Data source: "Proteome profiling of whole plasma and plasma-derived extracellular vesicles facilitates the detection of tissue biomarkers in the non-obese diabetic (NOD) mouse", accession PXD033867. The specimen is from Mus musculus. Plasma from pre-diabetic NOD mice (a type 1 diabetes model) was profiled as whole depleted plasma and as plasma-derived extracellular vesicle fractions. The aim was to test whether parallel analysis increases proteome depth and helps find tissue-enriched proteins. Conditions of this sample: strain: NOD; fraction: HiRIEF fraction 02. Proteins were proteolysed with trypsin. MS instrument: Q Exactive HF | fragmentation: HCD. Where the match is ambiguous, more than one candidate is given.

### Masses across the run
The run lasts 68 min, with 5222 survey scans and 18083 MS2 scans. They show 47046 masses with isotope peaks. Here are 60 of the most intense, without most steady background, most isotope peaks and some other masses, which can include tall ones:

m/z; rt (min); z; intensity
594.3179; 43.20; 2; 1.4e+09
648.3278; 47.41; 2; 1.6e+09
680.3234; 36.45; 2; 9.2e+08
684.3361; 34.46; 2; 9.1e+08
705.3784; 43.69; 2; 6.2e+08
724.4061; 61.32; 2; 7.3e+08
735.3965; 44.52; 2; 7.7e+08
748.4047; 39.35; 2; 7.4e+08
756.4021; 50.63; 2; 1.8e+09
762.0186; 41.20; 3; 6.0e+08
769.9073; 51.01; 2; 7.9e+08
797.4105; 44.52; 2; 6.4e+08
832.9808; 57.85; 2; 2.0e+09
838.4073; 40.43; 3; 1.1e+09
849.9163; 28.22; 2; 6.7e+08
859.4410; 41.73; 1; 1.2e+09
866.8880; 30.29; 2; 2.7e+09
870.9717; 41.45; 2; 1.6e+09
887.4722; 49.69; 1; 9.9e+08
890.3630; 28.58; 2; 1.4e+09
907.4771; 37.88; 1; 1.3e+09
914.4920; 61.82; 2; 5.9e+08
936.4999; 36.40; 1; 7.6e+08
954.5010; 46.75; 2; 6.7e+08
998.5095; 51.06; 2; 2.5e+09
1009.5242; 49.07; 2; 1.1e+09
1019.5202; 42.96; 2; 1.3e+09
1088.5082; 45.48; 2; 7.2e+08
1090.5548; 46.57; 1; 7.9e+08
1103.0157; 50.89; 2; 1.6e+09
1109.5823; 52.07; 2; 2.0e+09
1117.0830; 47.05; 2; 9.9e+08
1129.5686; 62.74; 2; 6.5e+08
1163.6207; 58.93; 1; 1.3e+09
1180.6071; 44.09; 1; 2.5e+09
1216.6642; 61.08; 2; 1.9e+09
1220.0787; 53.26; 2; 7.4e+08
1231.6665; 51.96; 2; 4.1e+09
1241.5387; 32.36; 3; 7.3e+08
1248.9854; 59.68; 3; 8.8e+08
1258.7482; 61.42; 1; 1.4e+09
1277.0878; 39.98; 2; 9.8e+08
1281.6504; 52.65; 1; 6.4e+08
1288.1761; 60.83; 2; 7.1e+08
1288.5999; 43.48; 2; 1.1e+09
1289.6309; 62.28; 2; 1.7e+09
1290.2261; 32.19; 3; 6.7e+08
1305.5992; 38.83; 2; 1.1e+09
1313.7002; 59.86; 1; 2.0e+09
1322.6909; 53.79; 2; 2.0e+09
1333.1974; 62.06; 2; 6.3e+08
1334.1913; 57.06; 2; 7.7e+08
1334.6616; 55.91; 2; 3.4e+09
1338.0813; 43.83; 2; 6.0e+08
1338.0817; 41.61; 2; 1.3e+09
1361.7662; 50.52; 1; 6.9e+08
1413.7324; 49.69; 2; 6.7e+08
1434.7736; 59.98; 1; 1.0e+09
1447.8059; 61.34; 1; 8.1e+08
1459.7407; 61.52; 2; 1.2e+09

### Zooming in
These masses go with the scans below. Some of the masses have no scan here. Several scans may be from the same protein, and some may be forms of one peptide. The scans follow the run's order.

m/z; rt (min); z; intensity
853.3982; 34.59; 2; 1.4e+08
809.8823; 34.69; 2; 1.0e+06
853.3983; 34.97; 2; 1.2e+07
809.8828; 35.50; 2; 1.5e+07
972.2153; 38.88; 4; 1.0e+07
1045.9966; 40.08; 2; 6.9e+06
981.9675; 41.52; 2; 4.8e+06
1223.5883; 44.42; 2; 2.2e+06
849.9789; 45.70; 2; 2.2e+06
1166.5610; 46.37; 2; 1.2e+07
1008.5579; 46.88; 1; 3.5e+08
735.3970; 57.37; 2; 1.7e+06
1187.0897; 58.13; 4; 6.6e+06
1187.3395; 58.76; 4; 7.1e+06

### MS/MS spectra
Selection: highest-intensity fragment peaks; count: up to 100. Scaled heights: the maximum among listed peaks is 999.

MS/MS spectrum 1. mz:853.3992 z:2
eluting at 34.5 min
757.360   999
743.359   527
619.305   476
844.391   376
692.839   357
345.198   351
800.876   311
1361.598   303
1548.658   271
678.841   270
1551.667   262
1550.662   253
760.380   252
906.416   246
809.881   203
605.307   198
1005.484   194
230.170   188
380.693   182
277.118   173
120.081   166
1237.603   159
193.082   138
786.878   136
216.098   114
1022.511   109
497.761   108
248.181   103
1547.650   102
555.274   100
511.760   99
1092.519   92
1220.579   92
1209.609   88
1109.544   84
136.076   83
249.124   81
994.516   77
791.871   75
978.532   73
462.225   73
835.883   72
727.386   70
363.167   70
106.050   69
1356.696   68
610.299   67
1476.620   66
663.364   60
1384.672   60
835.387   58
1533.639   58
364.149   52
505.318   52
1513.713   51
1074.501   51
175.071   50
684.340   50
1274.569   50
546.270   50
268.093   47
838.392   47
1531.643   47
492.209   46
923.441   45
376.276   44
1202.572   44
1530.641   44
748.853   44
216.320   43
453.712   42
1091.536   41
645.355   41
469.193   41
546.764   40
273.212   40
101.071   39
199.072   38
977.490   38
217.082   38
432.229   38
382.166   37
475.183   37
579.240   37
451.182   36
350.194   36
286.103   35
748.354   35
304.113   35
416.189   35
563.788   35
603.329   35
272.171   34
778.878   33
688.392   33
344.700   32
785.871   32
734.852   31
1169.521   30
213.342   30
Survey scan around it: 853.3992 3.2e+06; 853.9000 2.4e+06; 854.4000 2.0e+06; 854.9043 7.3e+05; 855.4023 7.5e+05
Identified fragments: 106.050 y1; 193.082 y2; 469.193 y4; 1274.569 y11; 1361.598 y12; 345.198 b1; 432.229 b2; 645.355 b4; 760.380 b5; 923.441 b6; 462.225 b6 2+; 1022.511 b7; 511.760 b7 2+; 1109.544 b8; 555.274 b8 2+; 1237.603 b9; 619.305 b9 2+; 1384.672 b10; 692.839 b10 2+; 1513.713 b11; 757.360 b11 2+; 800.876 b12 2+; 175.071 y2-H2O; 304.113 y3-H2O; 451.182 y4-H2O; 579.240 y5-H2O; 743.359 b5-NH3; 906.416 b6-NH3; 453.712 b6-NH3 2+; 1005.484 b7-NH3; 1091.536 b8-H2O; 1092.519 b8-NH3; 546.270 b8-H2O 2+; 546.764 b8-NH3 2+; 1220.579 b9-NH3; 610.299 b9-H2O 2+; 748.354 b11-H2O 2+; 748.853 b11-NH3 2+; 791.871 b12-H2O 2+; 994.516 a7; 1209.609 a9; 844.391 precursor-H2O 2+; 199.072 ES-H2O internal; 216.098 SQ internal; 217.082 ES internal; 249.124 FE-CO internal; 277.118 FE internal; 363.167 SQF internal; 364.149 FES internal; 416.189 SGRD internal; 492.209 SQFE internal; 101.071 Q immonium; 120.081 F immonium; 136.076 Y immonium; 230.170 tag ion
Peptide candidates:
1) [TMT6plex]-DSGRDYVSQFESS (99%)

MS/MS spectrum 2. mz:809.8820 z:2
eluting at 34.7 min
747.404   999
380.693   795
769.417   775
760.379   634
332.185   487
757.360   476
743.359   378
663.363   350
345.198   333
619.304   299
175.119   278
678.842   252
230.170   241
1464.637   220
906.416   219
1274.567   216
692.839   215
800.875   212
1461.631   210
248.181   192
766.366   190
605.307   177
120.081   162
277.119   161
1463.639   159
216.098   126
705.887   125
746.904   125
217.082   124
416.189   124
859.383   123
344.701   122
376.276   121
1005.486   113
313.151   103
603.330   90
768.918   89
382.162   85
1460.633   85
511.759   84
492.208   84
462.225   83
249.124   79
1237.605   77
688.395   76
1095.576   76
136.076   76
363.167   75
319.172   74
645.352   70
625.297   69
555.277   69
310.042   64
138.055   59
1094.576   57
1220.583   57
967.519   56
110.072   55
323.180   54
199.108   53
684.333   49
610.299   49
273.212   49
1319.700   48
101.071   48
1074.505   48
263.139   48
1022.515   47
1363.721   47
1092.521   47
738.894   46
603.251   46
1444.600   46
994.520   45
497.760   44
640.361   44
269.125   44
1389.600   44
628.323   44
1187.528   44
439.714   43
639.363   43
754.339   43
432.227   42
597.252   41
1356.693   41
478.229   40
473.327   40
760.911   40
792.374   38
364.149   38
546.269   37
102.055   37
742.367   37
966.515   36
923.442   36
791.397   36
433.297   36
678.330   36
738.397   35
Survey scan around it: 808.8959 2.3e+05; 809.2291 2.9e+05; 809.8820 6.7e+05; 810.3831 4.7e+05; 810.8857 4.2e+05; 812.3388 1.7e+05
Against scan 1, this peptide measures about 87.03 Da lighter. The peaks in common include scan 1's b6 2+, b7, b7 2+, b8 2+, b9, b9 2+, b10 2+ and b11 2+. Shifted by that mass: that scan's y4 to 382.162 (y3 here), y11 to 1187.528 (y10 here), y12 to 1274.567 (y11 here).
Identified fragments: 382.162 y3; 597.252 y5; 859.383 y7; 1187.528 y10; 1274.567 y11; 345.198 b1; 432.227 b2; 645.352 b4; 760.379 b5; 923.442 b6; 462.225 b6 2+; 1022.515 b7; 511.759 b7 2+; 555.277 b8 2+; 1237.605 b9; 619.304 b9 2+; 692.839 b10 2+; 757.360 b11 2+; 217.082 y2-H2O; 364.149 y3-H2O; 492.208 y4-H2O; 628.323 b4-NH3; 742.367 b5-H2O; 743.359 b5-NH3; 906.416 b6-NH3; 1005.486 b7-NH3; 1092.521 b8-NH3; 546.269 b8-H2O 2+; 1220.583 b9-NH3; 610.299 b9-H2O 2+; 994.520 a7; 800.875 precursor-H2O 2+; 363.167 SQF internal; 416.189 SGRD internal; 478.229 YVSQ internal; 101.071 Q immonium; 102.055 E immonium; 120.081 F immonium; 136.076 Y immonium; 230.170 tag ion
Peptide candidates:
1) [TMT6plex]-DSGRDYVSQFES (99%)

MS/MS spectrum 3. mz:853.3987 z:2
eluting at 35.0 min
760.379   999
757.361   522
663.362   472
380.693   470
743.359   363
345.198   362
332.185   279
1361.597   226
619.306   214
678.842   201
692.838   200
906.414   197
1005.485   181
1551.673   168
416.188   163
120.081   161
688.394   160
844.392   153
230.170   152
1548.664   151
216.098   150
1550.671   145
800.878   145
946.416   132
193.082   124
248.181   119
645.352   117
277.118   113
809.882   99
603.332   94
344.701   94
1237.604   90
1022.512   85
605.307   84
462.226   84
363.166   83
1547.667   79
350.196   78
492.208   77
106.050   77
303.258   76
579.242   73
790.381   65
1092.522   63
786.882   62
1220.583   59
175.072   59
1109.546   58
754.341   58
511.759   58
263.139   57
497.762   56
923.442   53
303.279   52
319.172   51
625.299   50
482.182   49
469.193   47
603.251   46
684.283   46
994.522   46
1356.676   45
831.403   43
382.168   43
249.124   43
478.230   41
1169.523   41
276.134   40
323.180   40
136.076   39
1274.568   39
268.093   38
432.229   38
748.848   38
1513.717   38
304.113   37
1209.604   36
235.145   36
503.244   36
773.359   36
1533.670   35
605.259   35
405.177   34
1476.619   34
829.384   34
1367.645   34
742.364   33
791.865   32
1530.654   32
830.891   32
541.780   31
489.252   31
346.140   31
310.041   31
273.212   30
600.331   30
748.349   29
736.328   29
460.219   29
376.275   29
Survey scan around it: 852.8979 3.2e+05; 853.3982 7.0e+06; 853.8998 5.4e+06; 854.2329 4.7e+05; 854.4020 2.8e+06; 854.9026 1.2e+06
The same precursor as scan 1. Shared peaks include that scan's b11, b11 2+, b12 2+, y1, y2, y4, y11 and y12.
Identified fragments: 106.050 y1; 193.082 y2; 469.193 y4; 684.283 y6; 946.416 y8; 1274.568 y11; 1361.597 y12; 345.198 b1; 432.229 b2; 489.252 b3; 645.352 b4; 760.379 b5; 923.442 b6; 462.226 b6 2+; 1022.512 b7; 511.759 b7 2+; 1109.546 b8; 1237.604 b9; 619.306 b9 2+; 692.838 b10 2+; 1513.717 b11; 757.361 b11 2+; 800.878 b12 2+; 175.072 y2-H2O; 304.113 y3-H2O; 579.242 y5-H2O; 742.364 b5-H2O; 743.359 b5-NH3; 906.414 b6-NH3; 1005.485 b7-NH3; 503.244 b7-NH3 2+; 1092.522 b8-NH3; 1220.583 b9-NH3; 1367.645 b10-NH3; 748.349 b11-H2O 2+; 748.848 b11-NH3 2+; 791.865 b12-H2O 2+; 994.522 a7; 1209.604 a9; 844.392 precursor-H2O 2+; 216.098 SQ internal; 235.145 YV-CO internal; 249.124 FE-CO internal; 263.139 YV internal; 276.134 QF internal; 277.118 FE internal; 363.166 SQF internal; 405.177 QFE internal; 416.188 SGRD internal; 478.230 YVSQ internal; 492.208 SQFE internal; 120.081 F immonium; 136.076 Y immonium; 230.170 tag ion
Peptide candidates:
1) [TMT6plex]-DSGRDYVSQFESS (99%)

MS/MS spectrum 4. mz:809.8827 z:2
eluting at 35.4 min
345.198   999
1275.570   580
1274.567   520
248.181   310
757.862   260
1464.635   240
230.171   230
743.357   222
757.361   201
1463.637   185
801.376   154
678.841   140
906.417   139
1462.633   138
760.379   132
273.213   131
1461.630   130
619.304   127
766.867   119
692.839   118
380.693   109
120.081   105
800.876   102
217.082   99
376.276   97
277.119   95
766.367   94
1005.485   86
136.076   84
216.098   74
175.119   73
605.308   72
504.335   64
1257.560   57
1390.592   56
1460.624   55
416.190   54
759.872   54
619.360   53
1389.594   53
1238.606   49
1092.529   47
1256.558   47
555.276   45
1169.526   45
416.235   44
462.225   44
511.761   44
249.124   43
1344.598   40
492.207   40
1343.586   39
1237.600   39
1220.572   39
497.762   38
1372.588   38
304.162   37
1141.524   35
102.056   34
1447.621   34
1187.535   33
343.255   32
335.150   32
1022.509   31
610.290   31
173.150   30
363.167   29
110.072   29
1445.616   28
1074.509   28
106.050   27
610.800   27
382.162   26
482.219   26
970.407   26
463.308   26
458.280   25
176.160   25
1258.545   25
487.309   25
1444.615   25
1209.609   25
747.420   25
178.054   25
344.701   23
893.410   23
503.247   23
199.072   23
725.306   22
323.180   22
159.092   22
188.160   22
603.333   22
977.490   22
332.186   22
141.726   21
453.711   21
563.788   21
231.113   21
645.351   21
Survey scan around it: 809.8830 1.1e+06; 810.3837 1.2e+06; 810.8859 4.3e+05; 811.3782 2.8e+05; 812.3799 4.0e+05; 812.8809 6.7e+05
The same precursor as scan 2. The peaks in common include that scan's b8 2+, b9, b9 2+, b10 2+, b11 2+, y3, y10 and y11.
Identified fragments: 106.050 y1; 382.162 y3; 1187.535 y10; 1274.567 y11; 345.198 b1; 645.351 b4; 760.379 b5; 462.225 b6 2+; 1022.509 b7; 511.761 b7 2+; 555.276 b8 2+; 1237.600 b9; 619.304 b9 2+; 692.839 b10 2+; 757.361 b11 2+; 217.082 y2-H2O; 492.207 y4-H2O; 1169.526 y10-H2O; 1256.558 y11-H2O; 743.357 b5-NH3; 906.417 b6-NH3; 453.711 b6-NH3 2+; 1005.485 b7-NH3; 503.247 b7-NH3 2+; 1220.572 b9-NH3; 1209.609 a9; 800.876 precursor-H2O 2+; 801.376 precursor-NH3 2+; 216.098 SQ internal; 249.124 FE-CO internal; 277.119 FE internal; 363.167 SQF internal; 416.190 SGRD internal; 102.056 E immonium; 120.081 F immonium; 136.076 Y immonium; 230.171 tag ion; 757.862 b11 2+ iso1; 1238.606 b9 iso1; 1257.560 y11-H2O iso1; 1275.570 y11 iso1
Peptide candidates:
1) [TMT6plex]-DSGRDYVSQFES (99%)

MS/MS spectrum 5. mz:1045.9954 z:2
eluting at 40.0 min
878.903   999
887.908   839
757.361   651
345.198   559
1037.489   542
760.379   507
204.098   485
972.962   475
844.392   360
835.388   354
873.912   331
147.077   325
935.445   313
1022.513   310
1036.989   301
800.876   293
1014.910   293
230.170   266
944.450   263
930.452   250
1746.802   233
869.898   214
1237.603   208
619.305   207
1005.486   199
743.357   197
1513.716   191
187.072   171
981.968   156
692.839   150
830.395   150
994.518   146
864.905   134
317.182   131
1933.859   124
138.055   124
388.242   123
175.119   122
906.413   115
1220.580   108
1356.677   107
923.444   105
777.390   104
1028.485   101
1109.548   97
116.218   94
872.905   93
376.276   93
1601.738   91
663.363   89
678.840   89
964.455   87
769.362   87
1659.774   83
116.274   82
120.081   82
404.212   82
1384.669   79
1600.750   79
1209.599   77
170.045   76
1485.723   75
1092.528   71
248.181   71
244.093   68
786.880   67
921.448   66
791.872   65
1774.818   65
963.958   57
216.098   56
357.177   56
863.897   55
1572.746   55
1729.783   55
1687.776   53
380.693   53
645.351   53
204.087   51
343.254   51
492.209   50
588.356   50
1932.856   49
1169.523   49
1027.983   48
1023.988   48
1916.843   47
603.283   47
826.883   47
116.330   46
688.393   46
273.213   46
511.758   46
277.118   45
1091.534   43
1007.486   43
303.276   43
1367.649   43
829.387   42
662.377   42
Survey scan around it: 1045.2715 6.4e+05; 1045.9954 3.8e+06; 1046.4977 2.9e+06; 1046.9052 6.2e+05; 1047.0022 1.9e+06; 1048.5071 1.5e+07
Against scan 1, the neutral mass is about 385.19 Da heavier. The peaks in common include scan 1's b8, b9, b9 2+, b10, b10 2+, b11, b11 2+ and b12 2+. Shifted by that mass: scan 1's y11 to 1659.774 (y15 here), y12 to 1746.802 (y16 here).
Identified fragments: 147.077 y1; 204.098 y2; 317.182 y3; 404.212 y4; 1659.774 y15; 1746.802 y16; 345.198 b1; 645.351 b4; 760.379 b5; 923.444 b6; 1022.513 b7; 1109.548 b8; 1237.603 b9; 619.305 b9 2+; 1384.669 b10; 692.839 b10 2+; 1513.716 b11; 757.361 b11 2+; 1600.750 b12; 800.876 b12 2+; 1687.776 b13; 844.392 b13 2+; 1774.818 b14; 887.908 b14 2+; 944.450 b15 2+; 972.962 b16 2+; 187.072 y2-NH3; 1729.783 y16-NH3; 743.357 b5-NH3; 906.413 b6-NH3; 1005.486 b7-NH3; 1091.534 b8-H2O; 1220.580 b9-NH3; 1367.649 b10-NH3; 791.872 b12-H2O 2+; 835.388 b13-H2O 2+; 878.903 b14-H2O 2+; 935.445 b15-H2O 2+; 963.958 b16-H2O 2+; 994.518 a7; 1356.677 a10; 1485.723 a11; 1572.746 a12; 1036.989 precursor-H2O 2+; 1037.489 precursor-NH3 2+; 216.098 SQ internal; 277.118 FE internal; 492.209 SQFE internal; 120.081 F immonium; 230.170 tag ion; 964.455 b16-H2O 2+ iso1
Peptide candidates:
1) [TMT6plex]-DSGRDYVSQFESSSLGQ (99%)

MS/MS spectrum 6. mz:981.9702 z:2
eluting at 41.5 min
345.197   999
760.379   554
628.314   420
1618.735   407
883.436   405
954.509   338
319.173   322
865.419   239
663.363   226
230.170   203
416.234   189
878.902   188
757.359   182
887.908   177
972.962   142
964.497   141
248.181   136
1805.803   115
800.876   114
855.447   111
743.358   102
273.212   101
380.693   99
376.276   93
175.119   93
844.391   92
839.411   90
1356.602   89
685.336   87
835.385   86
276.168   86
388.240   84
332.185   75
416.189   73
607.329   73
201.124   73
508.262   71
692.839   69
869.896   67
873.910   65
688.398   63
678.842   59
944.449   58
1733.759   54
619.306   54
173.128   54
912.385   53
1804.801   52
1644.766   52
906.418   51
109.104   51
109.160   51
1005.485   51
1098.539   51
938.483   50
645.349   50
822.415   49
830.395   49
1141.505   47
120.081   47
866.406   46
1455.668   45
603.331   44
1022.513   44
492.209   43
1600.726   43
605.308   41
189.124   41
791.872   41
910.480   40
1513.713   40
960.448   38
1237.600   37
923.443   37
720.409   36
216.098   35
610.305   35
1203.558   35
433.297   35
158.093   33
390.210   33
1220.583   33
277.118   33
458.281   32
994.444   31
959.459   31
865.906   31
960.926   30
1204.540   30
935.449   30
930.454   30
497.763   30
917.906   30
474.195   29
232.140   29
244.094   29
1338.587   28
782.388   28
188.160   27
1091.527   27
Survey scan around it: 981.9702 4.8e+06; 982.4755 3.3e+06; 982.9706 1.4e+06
Against scan 5, this peptide measures about 128.05 Da lighter. The peaks in common include that scan's b9 2+, b10 2+, b11, b11 2+, b12 2+, b13 2+, b14 2+ and b15 2+. Shifted by that mass: scan 5's y16 to 1618.735 (y15 here).
Identified fragments: 189.124 y2; 1203.558 y11; 1618.735 y15; 345.197 b1; 645.349 b4; 760.379 b5; 923.443 b6; 1022.513 b7; 1237.600 b9; 619.306 b9 2+; 692.839 b10 2+; 1513.713 b11; 757.359 b11 2+; 800.876 b12 2+; 844.391 b13 2+; 887.908 b14 2+; 944.449 b15 2+; 743.358 b5-NH3; 906.418 b6-NH3; 1005.485 b7-NH3; 1091.527 b8-H2O; 1220.583 b9-NH3; 610.305 b9-H2O 2+; 791.872 b12-H2O 2+; 835.385 b13-H2O 2+; 878.902 b14-H2O 2+; 935.449 b15-H2O 2+; 972.962 precursor-H2O 2+; 173.128 SL-CO internal; 201.124 SL internal; 216.098 SQ internal; 277.118 FE internal; 416.189 SGRD internal; 492.209 SQFE internal; 120.081 F immonium; 230.170 tag ion
Peptide candidates:
1) [TMT6plex]-DSGRDYVSQFESSSLG (99%)

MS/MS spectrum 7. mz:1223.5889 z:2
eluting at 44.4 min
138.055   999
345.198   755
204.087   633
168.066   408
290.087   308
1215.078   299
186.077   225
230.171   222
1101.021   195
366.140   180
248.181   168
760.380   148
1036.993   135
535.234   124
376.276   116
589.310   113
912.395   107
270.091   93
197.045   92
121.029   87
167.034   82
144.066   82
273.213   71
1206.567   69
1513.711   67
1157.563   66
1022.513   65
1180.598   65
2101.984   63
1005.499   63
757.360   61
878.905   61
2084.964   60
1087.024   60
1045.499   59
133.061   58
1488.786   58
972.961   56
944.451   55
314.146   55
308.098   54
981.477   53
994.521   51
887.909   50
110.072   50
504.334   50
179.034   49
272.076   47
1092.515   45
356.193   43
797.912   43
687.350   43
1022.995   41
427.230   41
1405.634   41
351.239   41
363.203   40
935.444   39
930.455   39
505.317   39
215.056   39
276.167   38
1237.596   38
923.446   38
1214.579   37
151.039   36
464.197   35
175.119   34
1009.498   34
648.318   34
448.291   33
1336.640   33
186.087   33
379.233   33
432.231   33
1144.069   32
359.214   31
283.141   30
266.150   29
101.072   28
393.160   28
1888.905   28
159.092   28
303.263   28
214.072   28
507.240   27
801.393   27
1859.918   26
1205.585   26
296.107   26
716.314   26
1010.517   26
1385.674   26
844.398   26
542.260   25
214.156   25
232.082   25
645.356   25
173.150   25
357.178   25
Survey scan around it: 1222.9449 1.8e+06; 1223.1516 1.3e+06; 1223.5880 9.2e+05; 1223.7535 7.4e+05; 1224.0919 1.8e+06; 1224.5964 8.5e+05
Against scan 5, this peptide measures about 355.19 Da heavier. Shared peaks include that scan's b7, b9, b11, b11 2+, b13 2+, b14 2+, b15 2+ and b16 2+. Shifted by that mass: scan 5's y16 to 2101.984 (y19 here).
Identified fragments: 133.061 y1; 2101.984 y19; 345.198 b1; 432.231 b2; 645.356 b4; 760.380 b5; 923.446 b6; 1022.513 b7; 1237.596 b9; 1513.711 b11; 757.360 b11 2+; 844.398 b13 2+; 887.909 b14 2+; 944.451 b15 2+; 972.961 b16 2+; 1036.993 b17 2+; 1101.021 b18 2+; 1157.563 b19 2+; 356.193 y3-H2O; 357.178 y3-NH3; 542.260 y5-NH3; 2084.964 y19-NH3; 1092.515 b8-NH3; 878.905 b14-H2O 2+; 935.444 b15-H2O 2+; 994.521 a7; 1214.579 precursor-H2O 2+; 1215.078 precursor-NH3 2+; 314.146 GQQ internal; 427.230 LGQQ internal; 101.072 Q immonium; 230.171 tag ion
Peptide candidates:
1) [TMT6plex]-DSGRDYVSQFESSSLGQQLN (99%)

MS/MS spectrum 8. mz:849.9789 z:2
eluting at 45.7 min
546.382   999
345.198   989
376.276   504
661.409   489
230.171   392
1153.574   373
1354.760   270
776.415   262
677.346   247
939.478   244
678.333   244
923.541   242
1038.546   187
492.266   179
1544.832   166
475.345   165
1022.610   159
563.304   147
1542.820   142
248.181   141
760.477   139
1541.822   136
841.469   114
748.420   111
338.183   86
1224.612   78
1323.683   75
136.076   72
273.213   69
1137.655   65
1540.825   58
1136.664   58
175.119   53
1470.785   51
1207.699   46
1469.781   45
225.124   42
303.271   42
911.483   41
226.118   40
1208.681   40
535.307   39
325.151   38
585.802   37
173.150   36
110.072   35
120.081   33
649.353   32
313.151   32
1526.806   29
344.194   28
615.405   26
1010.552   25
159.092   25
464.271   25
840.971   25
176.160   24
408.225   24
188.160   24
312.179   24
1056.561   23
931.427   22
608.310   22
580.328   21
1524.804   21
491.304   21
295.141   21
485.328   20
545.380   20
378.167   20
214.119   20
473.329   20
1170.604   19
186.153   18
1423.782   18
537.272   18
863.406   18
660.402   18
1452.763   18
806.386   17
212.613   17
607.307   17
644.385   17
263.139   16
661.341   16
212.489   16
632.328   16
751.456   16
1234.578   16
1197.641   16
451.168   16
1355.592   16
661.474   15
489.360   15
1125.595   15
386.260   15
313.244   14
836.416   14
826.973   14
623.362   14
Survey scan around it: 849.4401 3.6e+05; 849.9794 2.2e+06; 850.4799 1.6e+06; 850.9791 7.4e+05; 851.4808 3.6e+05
Identified fragments: 376.276 y1; 475.345 y2; 546.382 y3; 661.409 y4; 760.477 y5; 923.541 y6; 1022.610 y7; 1207.699 y9; 1354.760 y10; 345.198 b1; 492.266 b2; 563.304 b3; 677.346 b4; 776.415 b5; 939.478 b6; 1038.546 b7; 1153.574 b8; 1224.612 b9; 1323.683 b10; 644.385 y4-NH3; 464.271 a2; 535.307 a3; 649.353 a4; 748.420 a5; 911.483 a6; 1010.552 a7; 840.971 precursor-H2O 2+; 841.469 precursor-NH3 2+; 214.119 NV internal; 263.139 VY internal; 378.167 YVD internal; 120.081 F immonium; 136.076 Y immonium; 230.171 tag ion
Peptide candidates:
1) [TMT6plex]-DFANVYVDAVK[TMT6plex] (99%)

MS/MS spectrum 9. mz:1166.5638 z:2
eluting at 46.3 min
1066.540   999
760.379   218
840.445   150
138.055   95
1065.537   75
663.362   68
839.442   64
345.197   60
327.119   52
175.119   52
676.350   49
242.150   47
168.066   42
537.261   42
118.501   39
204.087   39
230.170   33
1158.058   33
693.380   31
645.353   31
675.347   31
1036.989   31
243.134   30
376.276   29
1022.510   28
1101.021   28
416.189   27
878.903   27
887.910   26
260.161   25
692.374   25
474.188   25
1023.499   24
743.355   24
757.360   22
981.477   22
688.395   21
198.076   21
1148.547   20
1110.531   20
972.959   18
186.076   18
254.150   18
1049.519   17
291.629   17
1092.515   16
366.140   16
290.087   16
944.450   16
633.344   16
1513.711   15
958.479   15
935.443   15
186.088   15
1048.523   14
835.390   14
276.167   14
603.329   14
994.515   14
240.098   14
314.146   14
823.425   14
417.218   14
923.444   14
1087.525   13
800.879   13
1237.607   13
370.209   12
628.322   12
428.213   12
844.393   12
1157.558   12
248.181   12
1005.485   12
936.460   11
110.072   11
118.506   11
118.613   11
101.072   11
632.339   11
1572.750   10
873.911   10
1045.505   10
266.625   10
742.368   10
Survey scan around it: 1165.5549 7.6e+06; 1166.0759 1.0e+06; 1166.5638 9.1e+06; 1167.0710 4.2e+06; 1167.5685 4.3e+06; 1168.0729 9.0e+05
Compared with scan 7, this peptide measures about 114.05 Da lighter. Shared peaks include scan 7's b11, b11 2+, b13 2+, b14 2+, b15 2+, b16 2+, b17 2+ and b18 2+.
Identified fragments: 260.161 y2; 1572.750 y14; 345.197 b1; 645.353 b4; 760.379 b5; 923.444 b6; 1022.510 b7; 1237.607 b9; 1513.711 b11; 757.360 b11 2+; 800.879 b12 2+; 844.393 b13 2+; 887.910 b14 2+; 944.450 b15 2+; 972.959 b16 2+; 1036.989 b17 2+; 1101.021 b18 2+; 242.150 y2-H2O; 243.134 y2-NH3; 370.209 y3-H2O; 428.213 y4-NH3; 628.322 b4-NH3; 742.368 b5-H2O; 743.355 b5-NH3; 1005.485 b7-NH3; 1092.515 b8-NH3; 835.390 b13-H2O 2+; 878.903 b14-H2O 2+; 935.443 b15-H2O 2+; 994.515 a7; 1157.558 precursor-H2O 2+; 1158.058 precursor-NH3 2+; 314.146 GQQ internal; 416.189 SGRD internal; 101.072 Q immonium; 230.170 tag ion
Peptide candidates:
1) [TMT6plex]-DSGRDYVSQFESSSLGQQL (99%)

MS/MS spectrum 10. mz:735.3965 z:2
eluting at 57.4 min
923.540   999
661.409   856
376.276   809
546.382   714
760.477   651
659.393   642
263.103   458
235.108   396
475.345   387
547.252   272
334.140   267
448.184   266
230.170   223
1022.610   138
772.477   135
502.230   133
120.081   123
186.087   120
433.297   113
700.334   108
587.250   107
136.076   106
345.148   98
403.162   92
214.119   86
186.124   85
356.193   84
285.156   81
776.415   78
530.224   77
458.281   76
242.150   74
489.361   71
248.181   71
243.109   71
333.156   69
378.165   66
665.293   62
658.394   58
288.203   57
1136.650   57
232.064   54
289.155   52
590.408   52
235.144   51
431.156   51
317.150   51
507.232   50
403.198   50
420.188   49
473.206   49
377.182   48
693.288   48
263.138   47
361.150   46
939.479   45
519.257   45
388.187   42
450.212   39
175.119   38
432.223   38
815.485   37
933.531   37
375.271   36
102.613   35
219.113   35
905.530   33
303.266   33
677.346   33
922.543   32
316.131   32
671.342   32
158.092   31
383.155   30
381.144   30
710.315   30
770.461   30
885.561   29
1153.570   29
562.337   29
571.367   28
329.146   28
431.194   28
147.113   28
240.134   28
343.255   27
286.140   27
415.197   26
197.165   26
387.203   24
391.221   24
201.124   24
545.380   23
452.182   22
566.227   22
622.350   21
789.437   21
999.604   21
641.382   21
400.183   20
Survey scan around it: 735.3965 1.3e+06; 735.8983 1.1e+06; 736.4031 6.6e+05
Compared with scan 8, this peptide measures about 229.16 Da lighter. The peaks in common include that scan's y1, y2, y3, y4, y5, y6 and y7. Moved by the same mass: that scan's b2 to 263.103, b3 to 334.140, b4 to 448.184, b5 to 547.252, b6 to 710.315.
Identified fragments: 376.276 y1; 475.345 y2; 546.382 y3; 661.409 y4; 760.477 y5; 923.540 y6; 1022.610 y7; 1136.650 y8; 263.103 b2; 334.140 b3; 448.184 b4; 547.252 b5; 710.315 b6; 905.530 y6-H2O; 316.131 b3-H2O; 431.156 b4-NH3; 530.224 b5-NH3; 693.288 b6-NH3; 235.108 a2; 420.188 a4; 519.257 a5; 158.092 AN-CO internal; 186.087 AN internal; 186.124 NV-CO internal; 214.119 NV internal; 219.113 FA internal; 235.144 VY-CO internal; 263.138 VY internal; 285.156 ANV internal; 286.140 VDA internal; 333.156 FAN internal; 377.182 NVY internal; 378.165 YVD internal; 432.223 FANV internal; 120.081 F immonium; 136.076 Y immonium; 230.170 tag ion
Peptide candidates:
1) DFANVYVDAVK[TMT6plex] (99%)

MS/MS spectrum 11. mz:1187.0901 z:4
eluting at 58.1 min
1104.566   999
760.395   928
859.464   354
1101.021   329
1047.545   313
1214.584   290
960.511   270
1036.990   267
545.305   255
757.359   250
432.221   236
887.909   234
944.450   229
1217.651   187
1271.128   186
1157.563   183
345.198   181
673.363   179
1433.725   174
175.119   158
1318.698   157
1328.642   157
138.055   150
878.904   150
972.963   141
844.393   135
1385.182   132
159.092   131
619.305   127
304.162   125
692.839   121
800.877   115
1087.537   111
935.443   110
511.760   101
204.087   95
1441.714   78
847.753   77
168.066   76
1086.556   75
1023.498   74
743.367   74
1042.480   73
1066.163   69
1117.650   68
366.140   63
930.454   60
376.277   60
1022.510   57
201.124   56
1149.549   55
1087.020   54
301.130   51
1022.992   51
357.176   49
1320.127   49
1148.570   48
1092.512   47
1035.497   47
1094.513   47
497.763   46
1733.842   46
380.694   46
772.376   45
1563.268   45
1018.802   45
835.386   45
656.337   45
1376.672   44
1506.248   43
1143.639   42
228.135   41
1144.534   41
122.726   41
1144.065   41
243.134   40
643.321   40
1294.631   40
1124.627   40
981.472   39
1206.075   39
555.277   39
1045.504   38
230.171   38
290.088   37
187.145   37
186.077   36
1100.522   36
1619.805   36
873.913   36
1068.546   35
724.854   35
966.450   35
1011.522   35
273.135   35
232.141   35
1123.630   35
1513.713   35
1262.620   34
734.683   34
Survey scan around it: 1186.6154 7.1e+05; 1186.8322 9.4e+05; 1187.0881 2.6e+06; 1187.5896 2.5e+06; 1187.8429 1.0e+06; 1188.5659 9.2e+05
Identified fragments: 175.119 y1; 304.162 y2; 545.305 y4; 673.363 y5; 760.395 y6; 859.464 y7; 960.511 y8; 1047.545 y9; 1104.566 y10; 1217.651 y11; 1318.698 y12; 1433.725 y13; 1619.805 y14; 1733.842 y15; 345.198 b1; 380.694 b5 2+; 1022.510 b7; 511.760 b7 2+; 555.277 b8 2+; 619.305 b9 2+; 692.839 b10 2+; 1513.713 b11; 757.359 b11 2+; 800.877 b12 2+; 844.393 b13 2+; 887.909 b14 2+; 944.450 b15 2+; 972.963 b16 2+; 1036.990 b17 2+; 1101.021 b18 2+; 1157.563 b19 2+; 1214.584 b20 2+; 1271.128 b21 2+; 1328.642 b22 2+; 1385.182 b23 2+; 1441.714 b24 2+; 1506.248 b25 2+; 1563.268 b26 2+; 656.337 y5-NH3; 1086.556 y10-H2O; 1087.537 y10-NH3; 1092.512 b8-NH3; 835.386 b13-H2O 2+; 878.904 b14-H2O 2+; 935.443 b15-H2O 2+; 1206.075 b20-NH3 2+; 1262.620 b21-NH3 2+; 1320.127 b22-NH3 2+; 1376.672 b23-NH3 2+; 201.124 SL internal; 228.135 LN internal; 243.134 LE internal; 273.135 NW-CO internal; 301.130 NW internal; 357.176 LEN internal; 159.092 W immonium; 230.171 tag ion
Peptide candidates:
1) [TMT6plex]-DSGRDYVSQFESSSLGQQLNLN[Deamidated]LLENWDTLGSTVSQLQER isolated at M+1 (90%)

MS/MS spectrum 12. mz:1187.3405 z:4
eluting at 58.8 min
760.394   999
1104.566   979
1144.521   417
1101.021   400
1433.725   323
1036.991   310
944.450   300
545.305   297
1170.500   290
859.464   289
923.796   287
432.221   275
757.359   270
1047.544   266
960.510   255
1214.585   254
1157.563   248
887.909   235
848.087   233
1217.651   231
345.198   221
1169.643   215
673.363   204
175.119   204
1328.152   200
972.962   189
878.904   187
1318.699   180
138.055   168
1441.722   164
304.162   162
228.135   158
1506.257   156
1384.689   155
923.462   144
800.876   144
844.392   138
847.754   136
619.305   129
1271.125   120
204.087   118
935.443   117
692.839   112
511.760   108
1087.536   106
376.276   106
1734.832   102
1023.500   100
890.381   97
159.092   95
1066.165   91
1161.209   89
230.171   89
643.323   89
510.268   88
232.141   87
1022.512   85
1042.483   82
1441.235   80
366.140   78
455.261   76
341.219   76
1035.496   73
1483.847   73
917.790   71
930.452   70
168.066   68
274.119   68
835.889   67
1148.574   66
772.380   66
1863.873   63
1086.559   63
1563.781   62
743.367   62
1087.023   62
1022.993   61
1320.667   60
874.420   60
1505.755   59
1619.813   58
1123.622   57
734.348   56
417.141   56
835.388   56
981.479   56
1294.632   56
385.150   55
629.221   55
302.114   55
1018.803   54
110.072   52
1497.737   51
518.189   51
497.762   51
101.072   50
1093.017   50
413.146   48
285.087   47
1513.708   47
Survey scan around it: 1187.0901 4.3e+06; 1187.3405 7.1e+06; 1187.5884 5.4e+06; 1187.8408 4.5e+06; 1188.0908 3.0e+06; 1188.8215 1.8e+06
Identified fragments: 175.119 y1; 304.162 y2; 545.305 y4; 673.363 y5; 859.464 y7; 960.510 y8; 1047.544 y9; 1104.566 y10; 1217.651 y11; 1318.699 y12; 1433.725 y13; 1619.813 y14; 1734.832 y15; 1863.873 y16; 345.198 b1; 1022.512 b7; 511.760 b7 2+; 619.305 b9 2+; 692.839 b10 2+; 1513.708 b11; 757.359 b11 2+; 800.876 b12 2+; 844.392 b13 2+; 887.909 b14 2+; 944.450 b15 2+; 972.962 b16 2+; 1036.991 b17 2+; 1101.021 b18 2+; 1157.563 b19 2+; 1214.585 b20 2+; 1271.125 b21 2+; 1328.152 b22 2+; 1441.235 b24 2+; 1505.755 b25 2+; 1086.559 y10-H2O; 1087.536 y10-NH3; 1563.781 y28-H2O 2+; 835.388 b13-H2O 2+; 878.904 b14-H2O 2+; 935.443 b15-H2O 2+; 228.135 LN internal; 274.119 N[Deamidated]W-CO internal; 302.114 N[Deamidated]W internal; 341.219 LNL internal; 417.141 N[Deamidated]WD internal; 455.261 LNLN internal; 518.189 N[Deamidated]WDT internal; 101.072 Q immonium; 159.092 W immonium; 230.171 tag ion; 835.889 b13-H2O 2+ iso1; 1506.257 b25 2+ iso1
Peptide candidates:
1) [TMT6plex]-DSGRDYVSQFESSSLGQQLNLNLLEN[Deamidated]WDTLGSTVSQLQER isolated at M+2 (85%)

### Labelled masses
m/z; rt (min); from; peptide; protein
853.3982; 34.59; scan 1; [TMT6plex]-DSGRDYVSQFESS; Apoa1
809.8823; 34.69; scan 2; [TMT6plex]-DSGRDYVSQFES; Apoa1
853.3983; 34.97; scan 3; [TMT6plex]-DSGRDYVSQFESS; Apoa1
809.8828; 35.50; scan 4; [TMT6plex]-DSGRDYVSQFES; Apoa1
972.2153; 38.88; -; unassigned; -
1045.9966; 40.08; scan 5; [TMT6plex]-DSGRDYVSQFESSSLGQ; Apoa1
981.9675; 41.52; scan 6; [TMT6plex]-DSGRDYVSQFESSSLG; Apoa1
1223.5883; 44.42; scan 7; [TMT6plex]-DSGRDYVSQFESSSLGQQLN; Apoa1
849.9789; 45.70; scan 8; [TMT6plex]-DFANVYVDAVK[TMT6plex]; Apoa1
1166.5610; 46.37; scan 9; [TMT6plex]-DSGRDYVSQFESSSLGQQL; Apoa1
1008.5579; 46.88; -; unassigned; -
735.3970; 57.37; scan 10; DFANVYVDAVK[TMT6plex]; Apoa1
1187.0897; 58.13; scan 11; [TMT6plex]-DSGRDYVSQFESSSLGQQLNLN[Deamidated]LLENWDTLGSTVSQLQER isolated at M+1; Apoa1
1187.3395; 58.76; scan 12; [TMT6plex]-DSGRDYVSQFESSSLGQQLNLNLLEN[Deamidated]WDTLGSTVSQLQER isolated at M+2; Apoa1

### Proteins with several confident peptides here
- Scans 1, 2, 3, 4, 5, 6, 7, 8, 9, 10, 11 and 12: 8 peptides of Apolipoprotein A-I (Apoa1, Q00623). These scans cover residues 36-86 of its 264 residues.